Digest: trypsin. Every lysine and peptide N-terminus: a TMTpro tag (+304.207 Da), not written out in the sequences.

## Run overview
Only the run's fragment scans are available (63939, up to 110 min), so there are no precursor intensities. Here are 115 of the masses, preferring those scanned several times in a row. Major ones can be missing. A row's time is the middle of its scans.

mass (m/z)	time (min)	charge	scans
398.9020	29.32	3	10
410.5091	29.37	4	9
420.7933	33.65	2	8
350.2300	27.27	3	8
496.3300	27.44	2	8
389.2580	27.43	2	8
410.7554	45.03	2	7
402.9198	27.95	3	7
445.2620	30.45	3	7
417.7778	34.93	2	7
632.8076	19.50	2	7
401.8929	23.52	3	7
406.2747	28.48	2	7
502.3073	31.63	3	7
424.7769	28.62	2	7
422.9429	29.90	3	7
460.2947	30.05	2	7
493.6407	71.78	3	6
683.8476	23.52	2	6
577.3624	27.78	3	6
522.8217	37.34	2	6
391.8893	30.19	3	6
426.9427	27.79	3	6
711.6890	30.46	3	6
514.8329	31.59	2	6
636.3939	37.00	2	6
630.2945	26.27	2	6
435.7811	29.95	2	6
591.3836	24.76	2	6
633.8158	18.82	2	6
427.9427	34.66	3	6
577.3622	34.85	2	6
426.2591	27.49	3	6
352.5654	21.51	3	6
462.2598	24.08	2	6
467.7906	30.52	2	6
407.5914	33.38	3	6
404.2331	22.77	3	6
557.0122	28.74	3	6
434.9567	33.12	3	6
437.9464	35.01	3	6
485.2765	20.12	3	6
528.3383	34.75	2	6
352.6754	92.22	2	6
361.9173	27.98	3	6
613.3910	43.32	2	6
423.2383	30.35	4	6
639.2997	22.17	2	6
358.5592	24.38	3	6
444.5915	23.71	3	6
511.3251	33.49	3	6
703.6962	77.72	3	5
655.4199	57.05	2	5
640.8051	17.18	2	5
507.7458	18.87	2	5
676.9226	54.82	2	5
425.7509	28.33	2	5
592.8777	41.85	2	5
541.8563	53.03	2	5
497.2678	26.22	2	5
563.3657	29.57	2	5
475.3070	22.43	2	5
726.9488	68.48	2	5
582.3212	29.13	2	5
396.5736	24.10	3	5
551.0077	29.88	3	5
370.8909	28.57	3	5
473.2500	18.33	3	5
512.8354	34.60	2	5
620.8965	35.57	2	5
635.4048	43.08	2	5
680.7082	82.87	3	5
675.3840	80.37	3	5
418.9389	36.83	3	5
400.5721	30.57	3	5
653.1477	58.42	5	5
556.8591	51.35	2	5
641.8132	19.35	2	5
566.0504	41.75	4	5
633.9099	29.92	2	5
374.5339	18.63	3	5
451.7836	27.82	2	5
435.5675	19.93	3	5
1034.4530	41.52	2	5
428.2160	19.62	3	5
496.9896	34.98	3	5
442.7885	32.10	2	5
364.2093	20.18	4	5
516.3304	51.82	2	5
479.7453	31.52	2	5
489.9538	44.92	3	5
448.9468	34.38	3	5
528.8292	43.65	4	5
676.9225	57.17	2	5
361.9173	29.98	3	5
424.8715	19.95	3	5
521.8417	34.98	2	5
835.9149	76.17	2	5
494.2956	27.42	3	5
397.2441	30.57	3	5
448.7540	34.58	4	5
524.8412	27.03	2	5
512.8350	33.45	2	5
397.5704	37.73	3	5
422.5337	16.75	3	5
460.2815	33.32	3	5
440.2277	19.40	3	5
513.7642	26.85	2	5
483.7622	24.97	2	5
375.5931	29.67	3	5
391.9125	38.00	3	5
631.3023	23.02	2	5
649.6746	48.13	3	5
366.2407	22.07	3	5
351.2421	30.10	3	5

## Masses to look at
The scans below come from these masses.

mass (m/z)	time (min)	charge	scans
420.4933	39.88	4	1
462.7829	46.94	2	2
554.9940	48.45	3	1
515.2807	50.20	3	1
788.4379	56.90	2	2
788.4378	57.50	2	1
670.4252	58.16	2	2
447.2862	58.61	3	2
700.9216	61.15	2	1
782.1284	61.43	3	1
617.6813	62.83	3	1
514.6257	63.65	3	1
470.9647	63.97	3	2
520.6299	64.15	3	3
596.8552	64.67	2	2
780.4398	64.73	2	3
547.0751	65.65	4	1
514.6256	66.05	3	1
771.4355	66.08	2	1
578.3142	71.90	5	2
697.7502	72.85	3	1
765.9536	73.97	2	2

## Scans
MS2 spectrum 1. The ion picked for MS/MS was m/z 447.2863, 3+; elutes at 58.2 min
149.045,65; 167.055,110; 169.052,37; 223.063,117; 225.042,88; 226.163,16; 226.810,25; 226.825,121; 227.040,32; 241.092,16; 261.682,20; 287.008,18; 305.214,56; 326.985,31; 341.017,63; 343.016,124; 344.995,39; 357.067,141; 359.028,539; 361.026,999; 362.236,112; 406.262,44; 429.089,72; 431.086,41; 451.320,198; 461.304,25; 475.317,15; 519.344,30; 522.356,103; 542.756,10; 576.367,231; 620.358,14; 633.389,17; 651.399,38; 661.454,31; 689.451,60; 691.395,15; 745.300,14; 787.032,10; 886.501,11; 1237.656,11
Proposed sequence: TLGIEAK, 98%
Marked peaks: y1 451.320; y1^2 226.163; y2 522.356; y2^2 261.682; y3 651.399; b1 406.262; b2 519.344; b3 576.367; b4 689.451; y3-H2O 633.389; a4 661.454; whole tag 305.214

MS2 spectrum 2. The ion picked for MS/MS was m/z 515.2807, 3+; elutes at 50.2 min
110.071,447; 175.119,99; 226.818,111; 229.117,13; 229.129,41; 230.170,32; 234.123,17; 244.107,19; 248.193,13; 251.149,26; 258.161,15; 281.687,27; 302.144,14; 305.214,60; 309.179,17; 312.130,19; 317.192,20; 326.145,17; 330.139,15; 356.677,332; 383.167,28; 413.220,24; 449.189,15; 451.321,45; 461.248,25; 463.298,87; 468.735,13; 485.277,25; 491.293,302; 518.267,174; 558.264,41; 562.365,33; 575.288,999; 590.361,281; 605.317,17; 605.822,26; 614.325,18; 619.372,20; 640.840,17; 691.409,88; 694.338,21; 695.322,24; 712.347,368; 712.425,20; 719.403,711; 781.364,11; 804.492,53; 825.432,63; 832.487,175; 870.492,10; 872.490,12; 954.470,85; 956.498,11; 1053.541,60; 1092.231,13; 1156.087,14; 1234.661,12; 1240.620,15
Proposed sequence: WVEIHGGGSAAR, 99%
Marked peaks: y1 175.119; y3 317.192; y5 461.248; y6 518.267; y7 575.288; y8 712.347; y8^2 356.677; y9 825.432; y9^2 413.220; y10 954.470; y11 1053.541; b1 491.293; b2 590.361; b3 719.403; b4 832.487; b5^2 485.277; b9^2 614.325; y2-NH3 229.129; y7-NH3 558.264; y8-H2O 694.338; y8-NH3 695.322; y10-H2O^2 468.735; b9-H2O^2 605.317; b10-H2O^2 640.840; a1 463.298; a2 562.365; a3 691.409; a4 804.492; int VE 229.117; int IH 251.149; H immonium 110.071; whole tag 305.214

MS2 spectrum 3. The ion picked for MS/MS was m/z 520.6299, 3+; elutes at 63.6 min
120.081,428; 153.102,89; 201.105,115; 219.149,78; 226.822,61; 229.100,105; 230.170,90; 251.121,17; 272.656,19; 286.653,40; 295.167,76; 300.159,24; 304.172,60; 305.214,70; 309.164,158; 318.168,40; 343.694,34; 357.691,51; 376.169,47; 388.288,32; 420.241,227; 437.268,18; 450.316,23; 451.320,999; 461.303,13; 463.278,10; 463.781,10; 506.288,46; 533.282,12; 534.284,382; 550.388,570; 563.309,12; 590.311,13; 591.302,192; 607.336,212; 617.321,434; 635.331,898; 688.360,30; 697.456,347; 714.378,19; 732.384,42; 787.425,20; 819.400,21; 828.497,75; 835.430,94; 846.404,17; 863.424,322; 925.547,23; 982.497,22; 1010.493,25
Proposed sequence: DNTPMFVK, 99%
Marked peaks: y1 451.320; y2 550.388; y3 697.456; y4 828.497; y5 925.547; y5^2 463.278; b1 420.241; b2 534.284; b3 635.331; b4 732.384; b5 863.424; b6 1010.493; b3-H2O 617.321; b4-H2O 714.378; b5-NH3 846.404; a2 506.288; a3 607.336; a5 835.430; a6 982.497; int PM-CO 201.105; int PM 229.100; int PMF 376.169; F immonium 120.081; whole tag 305.214; y5^2 M+1 463.781

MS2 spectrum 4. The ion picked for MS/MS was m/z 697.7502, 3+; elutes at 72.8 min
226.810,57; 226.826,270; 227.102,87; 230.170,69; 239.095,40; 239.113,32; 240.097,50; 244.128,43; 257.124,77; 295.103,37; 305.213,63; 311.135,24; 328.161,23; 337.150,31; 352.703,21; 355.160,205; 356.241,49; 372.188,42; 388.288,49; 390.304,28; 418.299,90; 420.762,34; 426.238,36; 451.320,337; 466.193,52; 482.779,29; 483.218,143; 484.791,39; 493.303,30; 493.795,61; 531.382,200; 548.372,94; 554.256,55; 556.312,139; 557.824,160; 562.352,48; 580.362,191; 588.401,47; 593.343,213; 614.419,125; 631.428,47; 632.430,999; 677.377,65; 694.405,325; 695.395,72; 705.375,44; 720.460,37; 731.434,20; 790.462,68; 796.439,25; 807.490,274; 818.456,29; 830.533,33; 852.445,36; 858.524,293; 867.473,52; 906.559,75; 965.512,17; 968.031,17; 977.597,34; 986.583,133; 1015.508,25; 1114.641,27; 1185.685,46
Proposed sequence: LLTPEQQAVLNEK, 99%
Marked peaks: y1 451.320; y2 580.362; y3 694.405; y4 807.490; y5 906.559; y6 977.597; b1 418.299; b2 531.382; b3 632.430; b5 858.524; b6 986.583; b7 1114.641; b8 1185.685; y2-H2O 562.352; y3-NH3 677.377; y4-NH3 790.462; b3-H2O 614.419; a1 390.304; a5 830.533; int PE 227.102; int QQ 257.124; int QQA 328.161; int PEQ-H2O 337.150; int PEQ 355.160; int PEQQ 483.218; int PEQQA 554.256; whole tag 305.213

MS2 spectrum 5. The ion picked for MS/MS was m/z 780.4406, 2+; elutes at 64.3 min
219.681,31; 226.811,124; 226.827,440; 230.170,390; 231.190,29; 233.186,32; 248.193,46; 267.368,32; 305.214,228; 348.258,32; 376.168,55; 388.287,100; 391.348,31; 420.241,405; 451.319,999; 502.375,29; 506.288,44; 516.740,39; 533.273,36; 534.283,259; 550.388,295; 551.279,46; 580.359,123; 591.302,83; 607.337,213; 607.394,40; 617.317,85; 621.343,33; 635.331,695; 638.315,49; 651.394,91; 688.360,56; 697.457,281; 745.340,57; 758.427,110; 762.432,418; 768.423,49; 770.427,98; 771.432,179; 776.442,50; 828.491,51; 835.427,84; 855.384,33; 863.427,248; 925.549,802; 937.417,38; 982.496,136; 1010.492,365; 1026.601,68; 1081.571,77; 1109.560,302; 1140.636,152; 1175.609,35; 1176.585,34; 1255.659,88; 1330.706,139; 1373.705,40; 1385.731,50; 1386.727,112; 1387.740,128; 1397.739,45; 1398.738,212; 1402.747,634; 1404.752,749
Same neutral mass as scan 3, at another charge. Shared peaks include that scan's b3, b5, b6, y1, y2, y3, y4 and y5.
Proposed sequence: DNTPMFVK, 99%
Marked peaks: y1 451.319; y2 550.388; y3 697.457; y4 828.491; y5 925.549; y6 1026.601; y7 1140.636; b1 420.241; b2 534.283; b3 635.331; b5 863.427; b6 1010.492; b7 1109.560; b3-H2O 617.317; a2 506.288; a3 607.337; a5 835.427; a6 982.496; a7 1081.571; parent-H2O^2 771.432; int PMF 376.168; whole tag 305.214

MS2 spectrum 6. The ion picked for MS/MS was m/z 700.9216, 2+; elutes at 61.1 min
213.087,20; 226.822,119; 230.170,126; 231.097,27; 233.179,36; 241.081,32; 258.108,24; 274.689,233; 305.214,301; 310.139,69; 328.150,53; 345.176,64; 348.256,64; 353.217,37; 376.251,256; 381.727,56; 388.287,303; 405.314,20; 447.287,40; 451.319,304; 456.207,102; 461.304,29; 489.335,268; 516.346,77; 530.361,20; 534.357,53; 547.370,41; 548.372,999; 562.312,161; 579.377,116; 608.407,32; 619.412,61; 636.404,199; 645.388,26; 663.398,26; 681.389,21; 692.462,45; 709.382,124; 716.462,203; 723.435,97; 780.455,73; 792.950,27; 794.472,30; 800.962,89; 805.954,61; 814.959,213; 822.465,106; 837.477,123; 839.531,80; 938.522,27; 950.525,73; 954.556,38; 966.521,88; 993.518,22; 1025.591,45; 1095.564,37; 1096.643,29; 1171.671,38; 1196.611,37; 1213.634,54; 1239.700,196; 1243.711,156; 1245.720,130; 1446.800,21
Proposed sequence: AADFIQK, 99%
Marked peaks: y1 451.319; y2 579.377; y3 692.462; y4 839.531; y5 954.556; y6 1025.591; b1 376.251; b2 447.287; b3 562.312; b4 709.382; b5 822.465; b6 950.525; a1 348.256; a4 681.389; a5 794.472; whole tag 305.214

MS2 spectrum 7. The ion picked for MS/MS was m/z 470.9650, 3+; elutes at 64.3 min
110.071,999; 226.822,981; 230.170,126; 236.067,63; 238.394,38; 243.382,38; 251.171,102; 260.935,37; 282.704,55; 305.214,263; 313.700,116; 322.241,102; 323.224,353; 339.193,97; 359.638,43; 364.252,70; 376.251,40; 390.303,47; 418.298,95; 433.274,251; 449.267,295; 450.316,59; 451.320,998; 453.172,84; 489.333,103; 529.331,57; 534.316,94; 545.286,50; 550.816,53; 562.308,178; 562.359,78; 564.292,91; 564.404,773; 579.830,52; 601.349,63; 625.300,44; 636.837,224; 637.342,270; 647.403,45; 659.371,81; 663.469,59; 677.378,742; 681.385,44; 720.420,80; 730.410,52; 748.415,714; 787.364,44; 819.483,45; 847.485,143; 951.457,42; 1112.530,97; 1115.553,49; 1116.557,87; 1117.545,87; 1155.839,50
Proposed sequence: GTVDAVLK, 85%
Marked peaks: y1 451.320; y2 564.404; y2^2 282.704; y3 663.469; b4 677.378; b5 748.415; b6 847.485; b4-H2O 659.371; b5-H2O 730.410; a5 720.420; a6 819.483; whole tag 305.214

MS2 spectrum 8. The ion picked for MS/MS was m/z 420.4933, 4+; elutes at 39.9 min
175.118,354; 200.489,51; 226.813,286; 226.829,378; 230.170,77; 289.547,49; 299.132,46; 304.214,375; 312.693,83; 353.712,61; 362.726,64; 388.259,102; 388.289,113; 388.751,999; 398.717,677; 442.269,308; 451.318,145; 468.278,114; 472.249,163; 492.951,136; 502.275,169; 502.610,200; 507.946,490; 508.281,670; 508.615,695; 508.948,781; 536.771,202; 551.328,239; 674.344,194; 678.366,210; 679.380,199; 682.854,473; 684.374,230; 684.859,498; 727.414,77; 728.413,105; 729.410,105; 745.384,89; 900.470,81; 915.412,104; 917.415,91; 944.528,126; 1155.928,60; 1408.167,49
Proposed sequence: YRGDFEKR, 99%
Marked peaks: y1 175.118; y2^2 304.214; y4^2 442.269; b1 468.278; b2^2 312.693; b4^2 398.717; b5^2 472.249; b6^2 536.771

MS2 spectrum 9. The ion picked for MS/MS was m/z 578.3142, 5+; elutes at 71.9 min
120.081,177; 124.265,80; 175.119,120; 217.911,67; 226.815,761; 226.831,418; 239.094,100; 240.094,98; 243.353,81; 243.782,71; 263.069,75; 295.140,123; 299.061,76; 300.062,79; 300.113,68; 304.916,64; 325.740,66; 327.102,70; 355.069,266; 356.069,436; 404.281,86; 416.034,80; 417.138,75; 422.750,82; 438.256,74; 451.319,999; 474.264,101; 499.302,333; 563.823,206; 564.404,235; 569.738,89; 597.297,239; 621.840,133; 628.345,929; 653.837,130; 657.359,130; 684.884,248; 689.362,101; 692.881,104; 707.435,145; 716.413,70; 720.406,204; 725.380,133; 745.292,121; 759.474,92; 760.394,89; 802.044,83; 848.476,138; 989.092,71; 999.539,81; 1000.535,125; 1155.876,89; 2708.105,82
Proposed sequence: EMKEELAAALM[+15.9949]DSHQQK, 99%
Marked peaks: y1 451.319; y3 707.435; y4^2 422.750; y7^2 597.297; y8^2 653.837; y9^2 689.362; y11^2 760.394; b3^2 499.302; b4^2 563.823; b5^2 628.345; b6^2 684.884; b7^2 720.406; y8-CH4SO^2 621.840; y9-CH4SO^2 657.359; int M[+15.9949]D 263.069

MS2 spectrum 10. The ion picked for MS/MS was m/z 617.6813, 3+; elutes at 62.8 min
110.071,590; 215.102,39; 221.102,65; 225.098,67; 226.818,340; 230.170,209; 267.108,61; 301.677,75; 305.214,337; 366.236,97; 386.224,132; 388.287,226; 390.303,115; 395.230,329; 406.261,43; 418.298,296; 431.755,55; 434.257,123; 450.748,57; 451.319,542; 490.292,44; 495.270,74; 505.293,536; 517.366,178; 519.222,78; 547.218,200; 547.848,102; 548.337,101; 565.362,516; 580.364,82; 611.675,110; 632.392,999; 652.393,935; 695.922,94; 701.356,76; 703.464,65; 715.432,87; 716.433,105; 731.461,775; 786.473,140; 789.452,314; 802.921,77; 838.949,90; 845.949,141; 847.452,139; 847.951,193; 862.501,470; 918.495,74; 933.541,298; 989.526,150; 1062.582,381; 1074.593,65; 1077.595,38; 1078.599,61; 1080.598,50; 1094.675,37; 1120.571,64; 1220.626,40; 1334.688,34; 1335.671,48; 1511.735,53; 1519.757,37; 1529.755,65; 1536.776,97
Proposed sequence: LVDVMAEHSNK, 99%
Marked peaks: y1 451.319; y2 565.362; y3 652.393; y4 789.452; y4^2 395.230; y5 918.495; y6 989.526; y6^2 495.270; y7 1120.571; b1 418.298; b2 517.366; b3 632.392; b4 731.461; b5 862.501; b6 933.541; b7 1062.582; y2-NH3 548.337; y4-H2O^2 386.224; y5-H2O^2 450.748; a1 390.303; a4 703.464; parent-H2O^3 611.675; int VD 215.102; int HS 225.098; int EH 267.108; H immonium 110.071; whole tag 305.214

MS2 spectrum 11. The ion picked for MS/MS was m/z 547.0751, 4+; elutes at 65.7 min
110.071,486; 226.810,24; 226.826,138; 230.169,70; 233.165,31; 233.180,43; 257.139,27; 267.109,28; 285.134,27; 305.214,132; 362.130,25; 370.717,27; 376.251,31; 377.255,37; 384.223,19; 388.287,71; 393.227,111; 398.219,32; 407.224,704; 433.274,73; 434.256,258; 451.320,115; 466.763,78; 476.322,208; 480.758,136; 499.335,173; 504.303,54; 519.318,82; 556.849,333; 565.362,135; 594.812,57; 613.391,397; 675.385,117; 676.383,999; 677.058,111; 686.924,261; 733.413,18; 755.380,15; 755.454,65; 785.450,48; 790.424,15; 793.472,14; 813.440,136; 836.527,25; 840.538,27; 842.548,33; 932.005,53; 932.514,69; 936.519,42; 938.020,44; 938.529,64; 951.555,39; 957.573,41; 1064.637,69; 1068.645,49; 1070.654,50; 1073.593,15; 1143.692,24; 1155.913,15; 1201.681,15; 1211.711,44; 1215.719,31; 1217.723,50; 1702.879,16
Proposed sequence: ELEHFIDKNK, 99%
Marked peaks: y1 451.320; y2 565.362; y3^2 499.335; y4^2 556.849; y5^2 613.391; y6^2 686.924; y7^2 755.454; b1 434.256; b3 676.383; b4 813.440; b4^2 407.224; b5^2 480.758; b6 1073.593; b7^2 594.812; b4-H2O^2 398.219; a4 785.450; int HF-CO 257.139; int EH 267.109; int HF 285.134; H immonium 110.071; whole tag 305.214

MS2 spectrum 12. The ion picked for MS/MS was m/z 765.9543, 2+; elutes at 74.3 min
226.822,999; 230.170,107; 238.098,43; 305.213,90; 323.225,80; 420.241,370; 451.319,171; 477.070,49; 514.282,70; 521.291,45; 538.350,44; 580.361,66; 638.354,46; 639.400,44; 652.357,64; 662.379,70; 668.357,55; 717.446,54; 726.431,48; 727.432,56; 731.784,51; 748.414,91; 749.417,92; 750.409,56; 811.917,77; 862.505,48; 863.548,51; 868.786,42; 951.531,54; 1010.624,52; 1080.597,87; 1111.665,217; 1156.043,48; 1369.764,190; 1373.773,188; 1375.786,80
Proposed sequence: N[+0.9840]TFLGLEK, 99%
Marked peaks: y1 451.319; y2 580.361; y5 863.548; y6 1010.624; y7 1111.665; b1 420.241; b2 521.291; b3 668.357; b6 951.531; b7 1080.597; whole tag 305.213

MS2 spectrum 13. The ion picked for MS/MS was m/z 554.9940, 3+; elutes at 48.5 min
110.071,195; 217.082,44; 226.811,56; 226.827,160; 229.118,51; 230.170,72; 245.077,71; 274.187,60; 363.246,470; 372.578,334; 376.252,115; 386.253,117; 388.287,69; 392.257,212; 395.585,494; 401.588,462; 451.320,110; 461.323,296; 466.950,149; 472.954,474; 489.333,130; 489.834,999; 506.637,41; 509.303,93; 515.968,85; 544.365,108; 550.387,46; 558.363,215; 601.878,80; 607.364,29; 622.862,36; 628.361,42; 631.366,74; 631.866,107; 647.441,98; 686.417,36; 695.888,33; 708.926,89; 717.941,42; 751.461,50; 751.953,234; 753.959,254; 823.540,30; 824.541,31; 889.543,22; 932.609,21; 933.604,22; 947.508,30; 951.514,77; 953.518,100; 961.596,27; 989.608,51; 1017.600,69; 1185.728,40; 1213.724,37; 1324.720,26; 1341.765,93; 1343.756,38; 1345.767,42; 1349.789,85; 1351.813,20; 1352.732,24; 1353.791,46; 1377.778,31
Proposed sequence: ALKGHSVDEV, 98%
Marked peaks: b1 376.252; b2 489.333; b3^2 461.323; b4^2 489.834; b5^2 558.363; b6^2 601.878; b8^2 708.926; y2-H2O 229.118; b6-NH3 1185.728; H immonium 110.071
Apparently also in the isolation window: LREVSQPVK, 3+, precursor 555.35. Ions: y1 451.320; y2 550.387; y3 647.441; b5 889.543; y6 961.596; b6 1017.600; b8 1213.724

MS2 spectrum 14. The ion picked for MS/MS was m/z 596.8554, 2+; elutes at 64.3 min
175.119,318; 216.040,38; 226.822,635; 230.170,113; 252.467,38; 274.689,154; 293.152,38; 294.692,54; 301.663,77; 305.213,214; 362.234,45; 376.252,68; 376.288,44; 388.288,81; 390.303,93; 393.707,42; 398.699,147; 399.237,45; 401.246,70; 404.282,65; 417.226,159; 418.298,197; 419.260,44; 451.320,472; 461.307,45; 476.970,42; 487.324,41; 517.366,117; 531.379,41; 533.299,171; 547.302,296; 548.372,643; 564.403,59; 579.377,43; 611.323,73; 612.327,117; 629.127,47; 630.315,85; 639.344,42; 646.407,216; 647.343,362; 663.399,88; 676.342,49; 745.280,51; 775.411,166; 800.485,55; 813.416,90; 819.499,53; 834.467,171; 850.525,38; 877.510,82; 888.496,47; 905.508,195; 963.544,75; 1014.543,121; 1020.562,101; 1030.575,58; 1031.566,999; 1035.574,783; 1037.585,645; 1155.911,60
Proposed sequence: IVEMGAIR, 90%
Marked peaks: y1 175.119; y5 547.302; y6 676.342; y7 775.411; b1 418.298; b2 517.366; b3 646.407; b5 834.467; b6 905.508; y4-NH3 399.237; a1 390.303; a6 877.510; whole tag 305.213

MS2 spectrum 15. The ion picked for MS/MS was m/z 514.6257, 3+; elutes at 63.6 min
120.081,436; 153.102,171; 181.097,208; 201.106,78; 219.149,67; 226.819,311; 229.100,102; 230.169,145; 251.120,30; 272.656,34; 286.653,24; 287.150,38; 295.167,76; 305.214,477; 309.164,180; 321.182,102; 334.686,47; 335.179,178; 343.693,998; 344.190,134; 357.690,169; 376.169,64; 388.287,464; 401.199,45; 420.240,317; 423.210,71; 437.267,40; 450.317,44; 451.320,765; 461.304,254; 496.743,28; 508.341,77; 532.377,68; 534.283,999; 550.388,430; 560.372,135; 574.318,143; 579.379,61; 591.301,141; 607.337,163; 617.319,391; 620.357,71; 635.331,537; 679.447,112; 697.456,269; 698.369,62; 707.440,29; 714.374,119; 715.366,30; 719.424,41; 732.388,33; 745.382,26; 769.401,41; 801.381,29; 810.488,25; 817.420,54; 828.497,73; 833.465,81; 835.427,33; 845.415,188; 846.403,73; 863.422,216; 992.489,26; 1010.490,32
Proposed sequence: none found

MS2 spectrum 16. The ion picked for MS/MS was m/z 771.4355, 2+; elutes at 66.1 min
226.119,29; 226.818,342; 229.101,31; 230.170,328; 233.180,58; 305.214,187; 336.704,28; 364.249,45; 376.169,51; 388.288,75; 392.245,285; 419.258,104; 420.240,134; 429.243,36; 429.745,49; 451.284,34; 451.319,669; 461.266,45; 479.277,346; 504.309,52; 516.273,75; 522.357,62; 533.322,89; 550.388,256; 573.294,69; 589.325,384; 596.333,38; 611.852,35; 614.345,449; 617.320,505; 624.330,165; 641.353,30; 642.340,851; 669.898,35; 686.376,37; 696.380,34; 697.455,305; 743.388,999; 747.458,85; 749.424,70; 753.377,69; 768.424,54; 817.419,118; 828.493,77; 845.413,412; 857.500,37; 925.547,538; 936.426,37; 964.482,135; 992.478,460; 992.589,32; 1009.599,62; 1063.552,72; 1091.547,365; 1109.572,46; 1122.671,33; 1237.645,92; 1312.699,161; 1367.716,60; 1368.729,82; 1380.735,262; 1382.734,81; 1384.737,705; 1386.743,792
Compared with scan 5, this peptide measures about 18.01 Da lighter. Shared peaks include scan 5's b1, y1, y2, y3, y4 and y5. Shifted by that mass: scan 5's b3 to 617.320, b5 to 845.413, b6 to 992.478, b7 to 1091.547.
Proposed sequence: DNT[-18.0106]PMFVK, 55% or D[-18.0106]NTPMFVK, 10%
These differ only in where the modification sits.
Marked peaks for the leading candidate: y1 451.319; y2 550.388; y3 697.455; y4 828.493; y5 925.547; b1 420.240; b3 617.320; b5 845.413; b6 992.478; b7 1091.547; b2-H2O 516.273; a1 392.245; a3 589.325; a5 817.419; a6 964.482; a7 1063.552; int PMF 376.169; whole tag 305.214

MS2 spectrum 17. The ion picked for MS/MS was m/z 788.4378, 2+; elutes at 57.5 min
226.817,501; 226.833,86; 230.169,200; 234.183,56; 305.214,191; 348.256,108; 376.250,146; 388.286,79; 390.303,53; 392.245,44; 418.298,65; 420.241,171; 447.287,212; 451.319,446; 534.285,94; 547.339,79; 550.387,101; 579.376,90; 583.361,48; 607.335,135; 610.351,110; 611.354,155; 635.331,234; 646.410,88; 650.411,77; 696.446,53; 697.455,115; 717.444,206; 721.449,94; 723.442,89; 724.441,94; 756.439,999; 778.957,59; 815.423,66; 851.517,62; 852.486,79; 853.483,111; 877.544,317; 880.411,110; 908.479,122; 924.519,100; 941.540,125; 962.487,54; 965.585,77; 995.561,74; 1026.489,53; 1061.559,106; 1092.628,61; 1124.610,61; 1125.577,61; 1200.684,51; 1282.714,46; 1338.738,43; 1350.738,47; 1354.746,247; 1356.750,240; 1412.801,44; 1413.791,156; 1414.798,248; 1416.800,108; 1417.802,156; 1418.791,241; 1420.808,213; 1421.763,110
Relative to scan 3, the neutral mass is about 15.99 Da heavier. Shared peaks include that scan's b1, b2, b3, y1, y2 and y3. Moved by the same mass: scan 3's b6 to 1026.489, y5 to 941.540.
Proposed sequence: DNTPM[+15.9949]FVK, 99%
Marked peaks: y1 451.319; y2 550.387; y3 697.455; y5 941.540; b1 420.241; b2 534.285; b3 635.331; b6 1026.489; y5-CH4SO 877.544; y5-NH3 924.519; b5-CH4SO 815.423; b6-CH4SO 962.487; b7-CH4SO 1061.559; a1 392.245; a3 607.335; parent-CH4SO^2 756.439; whole tag 305.214

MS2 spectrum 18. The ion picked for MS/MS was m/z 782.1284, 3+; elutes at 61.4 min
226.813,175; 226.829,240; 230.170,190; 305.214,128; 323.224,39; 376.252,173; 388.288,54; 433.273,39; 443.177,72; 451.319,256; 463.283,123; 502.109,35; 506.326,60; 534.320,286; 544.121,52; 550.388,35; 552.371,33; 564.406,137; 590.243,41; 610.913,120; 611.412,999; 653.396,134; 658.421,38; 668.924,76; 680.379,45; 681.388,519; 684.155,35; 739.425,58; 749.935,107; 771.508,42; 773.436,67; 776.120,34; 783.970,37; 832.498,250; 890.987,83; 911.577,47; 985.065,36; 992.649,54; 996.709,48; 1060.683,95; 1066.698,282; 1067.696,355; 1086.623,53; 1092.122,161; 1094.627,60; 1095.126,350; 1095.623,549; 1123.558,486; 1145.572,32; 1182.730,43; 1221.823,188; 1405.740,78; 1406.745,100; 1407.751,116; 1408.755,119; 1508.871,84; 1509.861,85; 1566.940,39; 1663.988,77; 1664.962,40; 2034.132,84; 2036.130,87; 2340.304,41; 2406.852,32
Proposed sequence: ASAFPTEDPQKLK, 99%
Marked peaks: y1 451.319; y2 564.406; y3 996.709; y5 1221.823; y5^2 611.412; y6^2 668.924; y8 1566.940; y8^2 783.970; y9 1663.988; y9^2 832.498; y12^2 985.065; b1 376.252; b2 463.283; b3 534.320; b4 681.388; b8 1123.558; b11^2 890.987; a3 506.326; a4 653.396; parent-H2O^3 776.120; int PTED 443.177; int PQK 658.421; int PQKL 771.508; whole tag 305.214

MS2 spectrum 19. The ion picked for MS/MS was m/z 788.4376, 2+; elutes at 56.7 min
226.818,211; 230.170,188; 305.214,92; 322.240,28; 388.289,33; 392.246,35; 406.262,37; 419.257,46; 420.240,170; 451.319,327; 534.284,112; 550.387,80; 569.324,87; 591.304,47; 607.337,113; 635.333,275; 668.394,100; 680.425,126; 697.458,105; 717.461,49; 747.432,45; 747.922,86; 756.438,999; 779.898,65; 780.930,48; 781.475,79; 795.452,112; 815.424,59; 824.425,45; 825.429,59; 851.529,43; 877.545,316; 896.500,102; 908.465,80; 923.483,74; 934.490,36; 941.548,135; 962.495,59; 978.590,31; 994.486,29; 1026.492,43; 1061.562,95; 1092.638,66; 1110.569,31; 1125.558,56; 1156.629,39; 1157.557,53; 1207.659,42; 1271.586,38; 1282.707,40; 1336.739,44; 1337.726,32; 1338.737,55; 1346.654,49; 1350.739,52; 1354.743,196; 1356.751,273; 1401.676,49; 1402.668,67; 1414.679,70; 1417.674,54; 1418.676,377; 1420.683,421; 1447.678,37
Same precursor as scan 17. The peaks in common include that scan's b1, b2, b3, b6, y1, y2, y3 and y5.
Proposed sequence: DNTPM[+15.9949]FVK, 99%
Marked peaks: y1 451.319; y2 550.387; y3 697.458; y5 941.548; y7 1156.629; b1 420.240; b2 534.284; b3 635.333; b6 1026.492; b7 1125.558; y3-NH3 680.425; y5-CH4SO 877.545; y6-CH4SO 978.590; y7-CH4SO 1092.638; b5-CH4SO 815.424; b6-CH4SO 962.495; b7-CH4SO 1061.562; a1 392.246; a3 607.337; parent-CH4SO^2 756.438; whole tag 305.214

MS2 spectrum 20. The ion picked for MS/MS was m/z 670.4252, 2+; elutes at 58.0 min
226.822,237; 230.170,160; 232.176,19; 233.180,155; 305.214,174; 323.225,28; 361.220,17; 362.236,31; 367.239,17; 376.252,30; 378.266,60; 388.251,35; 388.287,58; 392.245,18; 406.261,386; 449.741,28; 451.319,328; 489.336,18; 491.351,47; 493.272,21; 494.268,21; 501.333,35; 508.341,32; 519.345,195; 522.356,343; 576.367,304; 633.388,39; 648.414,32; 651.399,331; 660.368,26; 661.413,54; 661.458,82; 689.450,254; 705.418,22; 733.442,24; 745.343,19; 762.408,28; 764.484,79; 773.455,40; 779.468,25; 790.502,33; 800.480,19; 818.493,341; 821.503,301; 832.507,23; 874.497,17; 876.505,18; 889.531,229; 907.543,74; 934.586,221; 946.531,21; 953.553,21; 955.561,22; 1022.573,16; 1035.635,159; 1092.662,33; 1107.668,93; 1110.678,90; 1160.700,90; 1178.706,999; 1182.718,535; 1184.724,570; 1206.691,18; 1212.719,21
Same neutral mass as scan 1, in a different charge state and at about the same time. Shared peaks include scan 1's b1, b2, b3, b4, y1, y2 and y3.
Proposed sequence: TLGIEAK, 99%
Marked peaks: y1 451.319; y2 522.356; y3 651.399; y4 764.484; y5 821.503; y6 934.586; b1 406.261; b2 519.345; b3 576.367; b4 689.450; b5 818.493; b6 889.531; y3-H2O 633.388; b2-H2O 501.333; b5-H2O 800.480; a1 378.266; a2 491.351; a4 661.458; a5 790.502; parent-H2O^2 661.413; whole tag 305.214

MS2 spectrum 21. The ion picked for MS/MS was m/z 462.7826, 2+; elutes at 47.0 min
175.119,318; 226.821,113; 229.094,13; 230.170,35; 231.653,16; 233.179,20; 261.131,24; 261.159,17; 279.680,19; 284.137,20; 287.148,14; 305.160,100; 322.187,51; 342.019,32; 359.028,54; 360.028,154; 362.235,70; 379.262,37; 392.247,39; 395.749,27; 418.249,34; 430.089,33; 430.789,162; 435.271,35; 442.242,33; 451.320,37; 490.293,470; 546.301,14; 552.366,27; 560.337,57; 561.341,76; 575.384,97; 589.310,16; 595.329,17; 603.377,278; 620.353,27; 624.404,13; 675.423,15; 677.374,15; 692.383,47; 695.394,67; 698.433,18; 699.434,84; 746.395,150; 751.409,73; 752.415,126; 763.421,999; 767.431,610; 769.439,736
Proposed sequence: not identified

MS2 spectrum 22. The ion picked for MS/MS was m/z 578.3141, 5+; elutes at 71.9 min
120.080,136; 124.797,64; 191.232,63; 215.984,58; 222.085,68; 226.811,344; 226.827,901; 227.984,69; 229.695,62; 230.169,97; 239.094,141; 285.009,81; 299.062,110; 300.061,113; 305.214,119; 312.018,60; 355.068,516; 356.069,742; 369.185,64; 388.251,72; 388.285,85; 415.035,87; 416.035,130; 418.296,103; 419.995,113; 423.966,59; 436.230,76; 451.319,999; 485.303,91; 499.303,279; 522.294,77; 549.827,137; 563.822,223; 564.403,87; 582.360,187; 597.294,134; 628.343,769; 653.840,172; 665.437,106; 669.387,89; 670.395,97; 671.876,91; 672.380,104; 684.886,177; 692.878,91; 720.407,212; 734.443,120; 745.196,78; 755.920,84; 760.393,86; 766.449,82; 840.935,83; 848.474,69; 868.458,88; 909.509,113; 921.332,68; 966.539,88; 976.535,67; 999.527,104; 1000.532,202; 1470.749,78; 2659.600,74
Same precursor as scan 9 and at about the same time. Shared peaks include scan 9's b4^2, b5^2, b6^2, b7^2, y1, y7^2, y8^2 and y11^2.
Proposed sequence: EMKEELAAALM[+15.9949]DSHQQK, 99%
Marked peaks: y1 451.319; y7^2 597.294; y8^2 653.840; y8^3 436.230; y11^2 760.393; b3^2 499.303; b4^2 563.822; b5^2 628.343; b6^2 684.886; b7^2 720.407; b8^2 755.920; whole tag 305.214

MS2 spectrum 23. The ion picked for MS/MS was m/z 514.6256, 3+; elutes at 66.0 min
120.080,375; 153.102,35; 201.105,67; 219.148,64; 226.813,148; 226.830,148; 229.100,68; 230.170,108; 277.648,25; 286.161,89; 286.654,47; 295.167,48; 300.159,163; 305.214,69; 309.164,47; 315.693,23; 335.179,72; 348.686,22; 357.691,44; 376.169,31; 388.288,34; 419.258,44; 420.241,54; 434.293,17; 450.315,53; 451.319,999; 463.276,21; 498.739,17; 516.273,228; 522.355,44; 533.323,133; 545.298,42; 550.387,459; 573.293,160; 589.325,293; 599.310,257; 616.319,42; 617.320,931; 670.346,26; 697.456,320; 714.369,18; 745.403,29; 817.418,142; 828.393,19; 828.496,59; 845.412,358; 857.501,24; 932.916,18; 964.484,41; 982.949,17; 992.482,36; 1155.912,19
Proposed sequence: D[-18.0106]NTPMFVK, 35% or DNT[-18.0106]PMFVK, 15%
These differ only in where the modification sits.
Marked peaks for the leading candidate: y1 451.319; y2 550.387; y3 697.456; y4 828.496; y5^2 463.276; b2 516.273; b3 617.320; b4 714.369; b5 845.412; b6 992.482; y1-NH3 434.293; b3-H2O 599.310; b5-NH3 828.393; a3 589.325; a5 817.418; a6 964.484; int PM-CO 201.105; int PM 229.100; int PMF 376.169; F immonium 120.080; whole tag 305.214

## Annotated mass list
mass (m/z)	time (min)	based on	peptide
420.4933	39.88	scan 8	YRGDFEKR
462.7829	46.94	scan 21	not assigned
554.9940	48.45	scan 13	ALKGHSVDEV
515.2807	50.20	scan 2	WVEIHGGGSAAR
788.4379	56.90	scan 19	DNTPM[+15.9949]FVK
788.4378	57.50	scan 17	DNTPM[+15.9949]FVK
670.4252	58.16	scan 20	TLGIEAK
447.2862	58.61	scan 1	TLGIEAK
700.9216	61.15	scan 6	AADFIQK
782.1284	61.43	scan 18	ASAFPTEDPQKLK
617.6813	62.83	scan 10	LVDVMAEHSNK
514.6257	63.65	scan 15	not assigned
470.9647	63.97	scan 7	GTVDAVLK
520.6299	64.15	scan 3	DNTPMFVK
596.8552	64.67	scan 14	IVEMGAIR
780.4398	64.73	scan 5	DNTPMFVK
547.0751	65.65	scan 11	ELEHFIDKNK
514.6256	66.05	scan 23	D[-18.0106]NTPMFVK (only a guess)
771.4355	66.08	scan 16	DNT[-18.0106]PMFVK (uncertain)
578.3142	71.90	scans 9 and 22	EMKEELAAALM[+15.9949]DSHQQK
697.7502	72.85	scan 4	LLTPEQQAVLNEK
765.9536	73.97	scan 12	N[+0.9840]TFLGLEK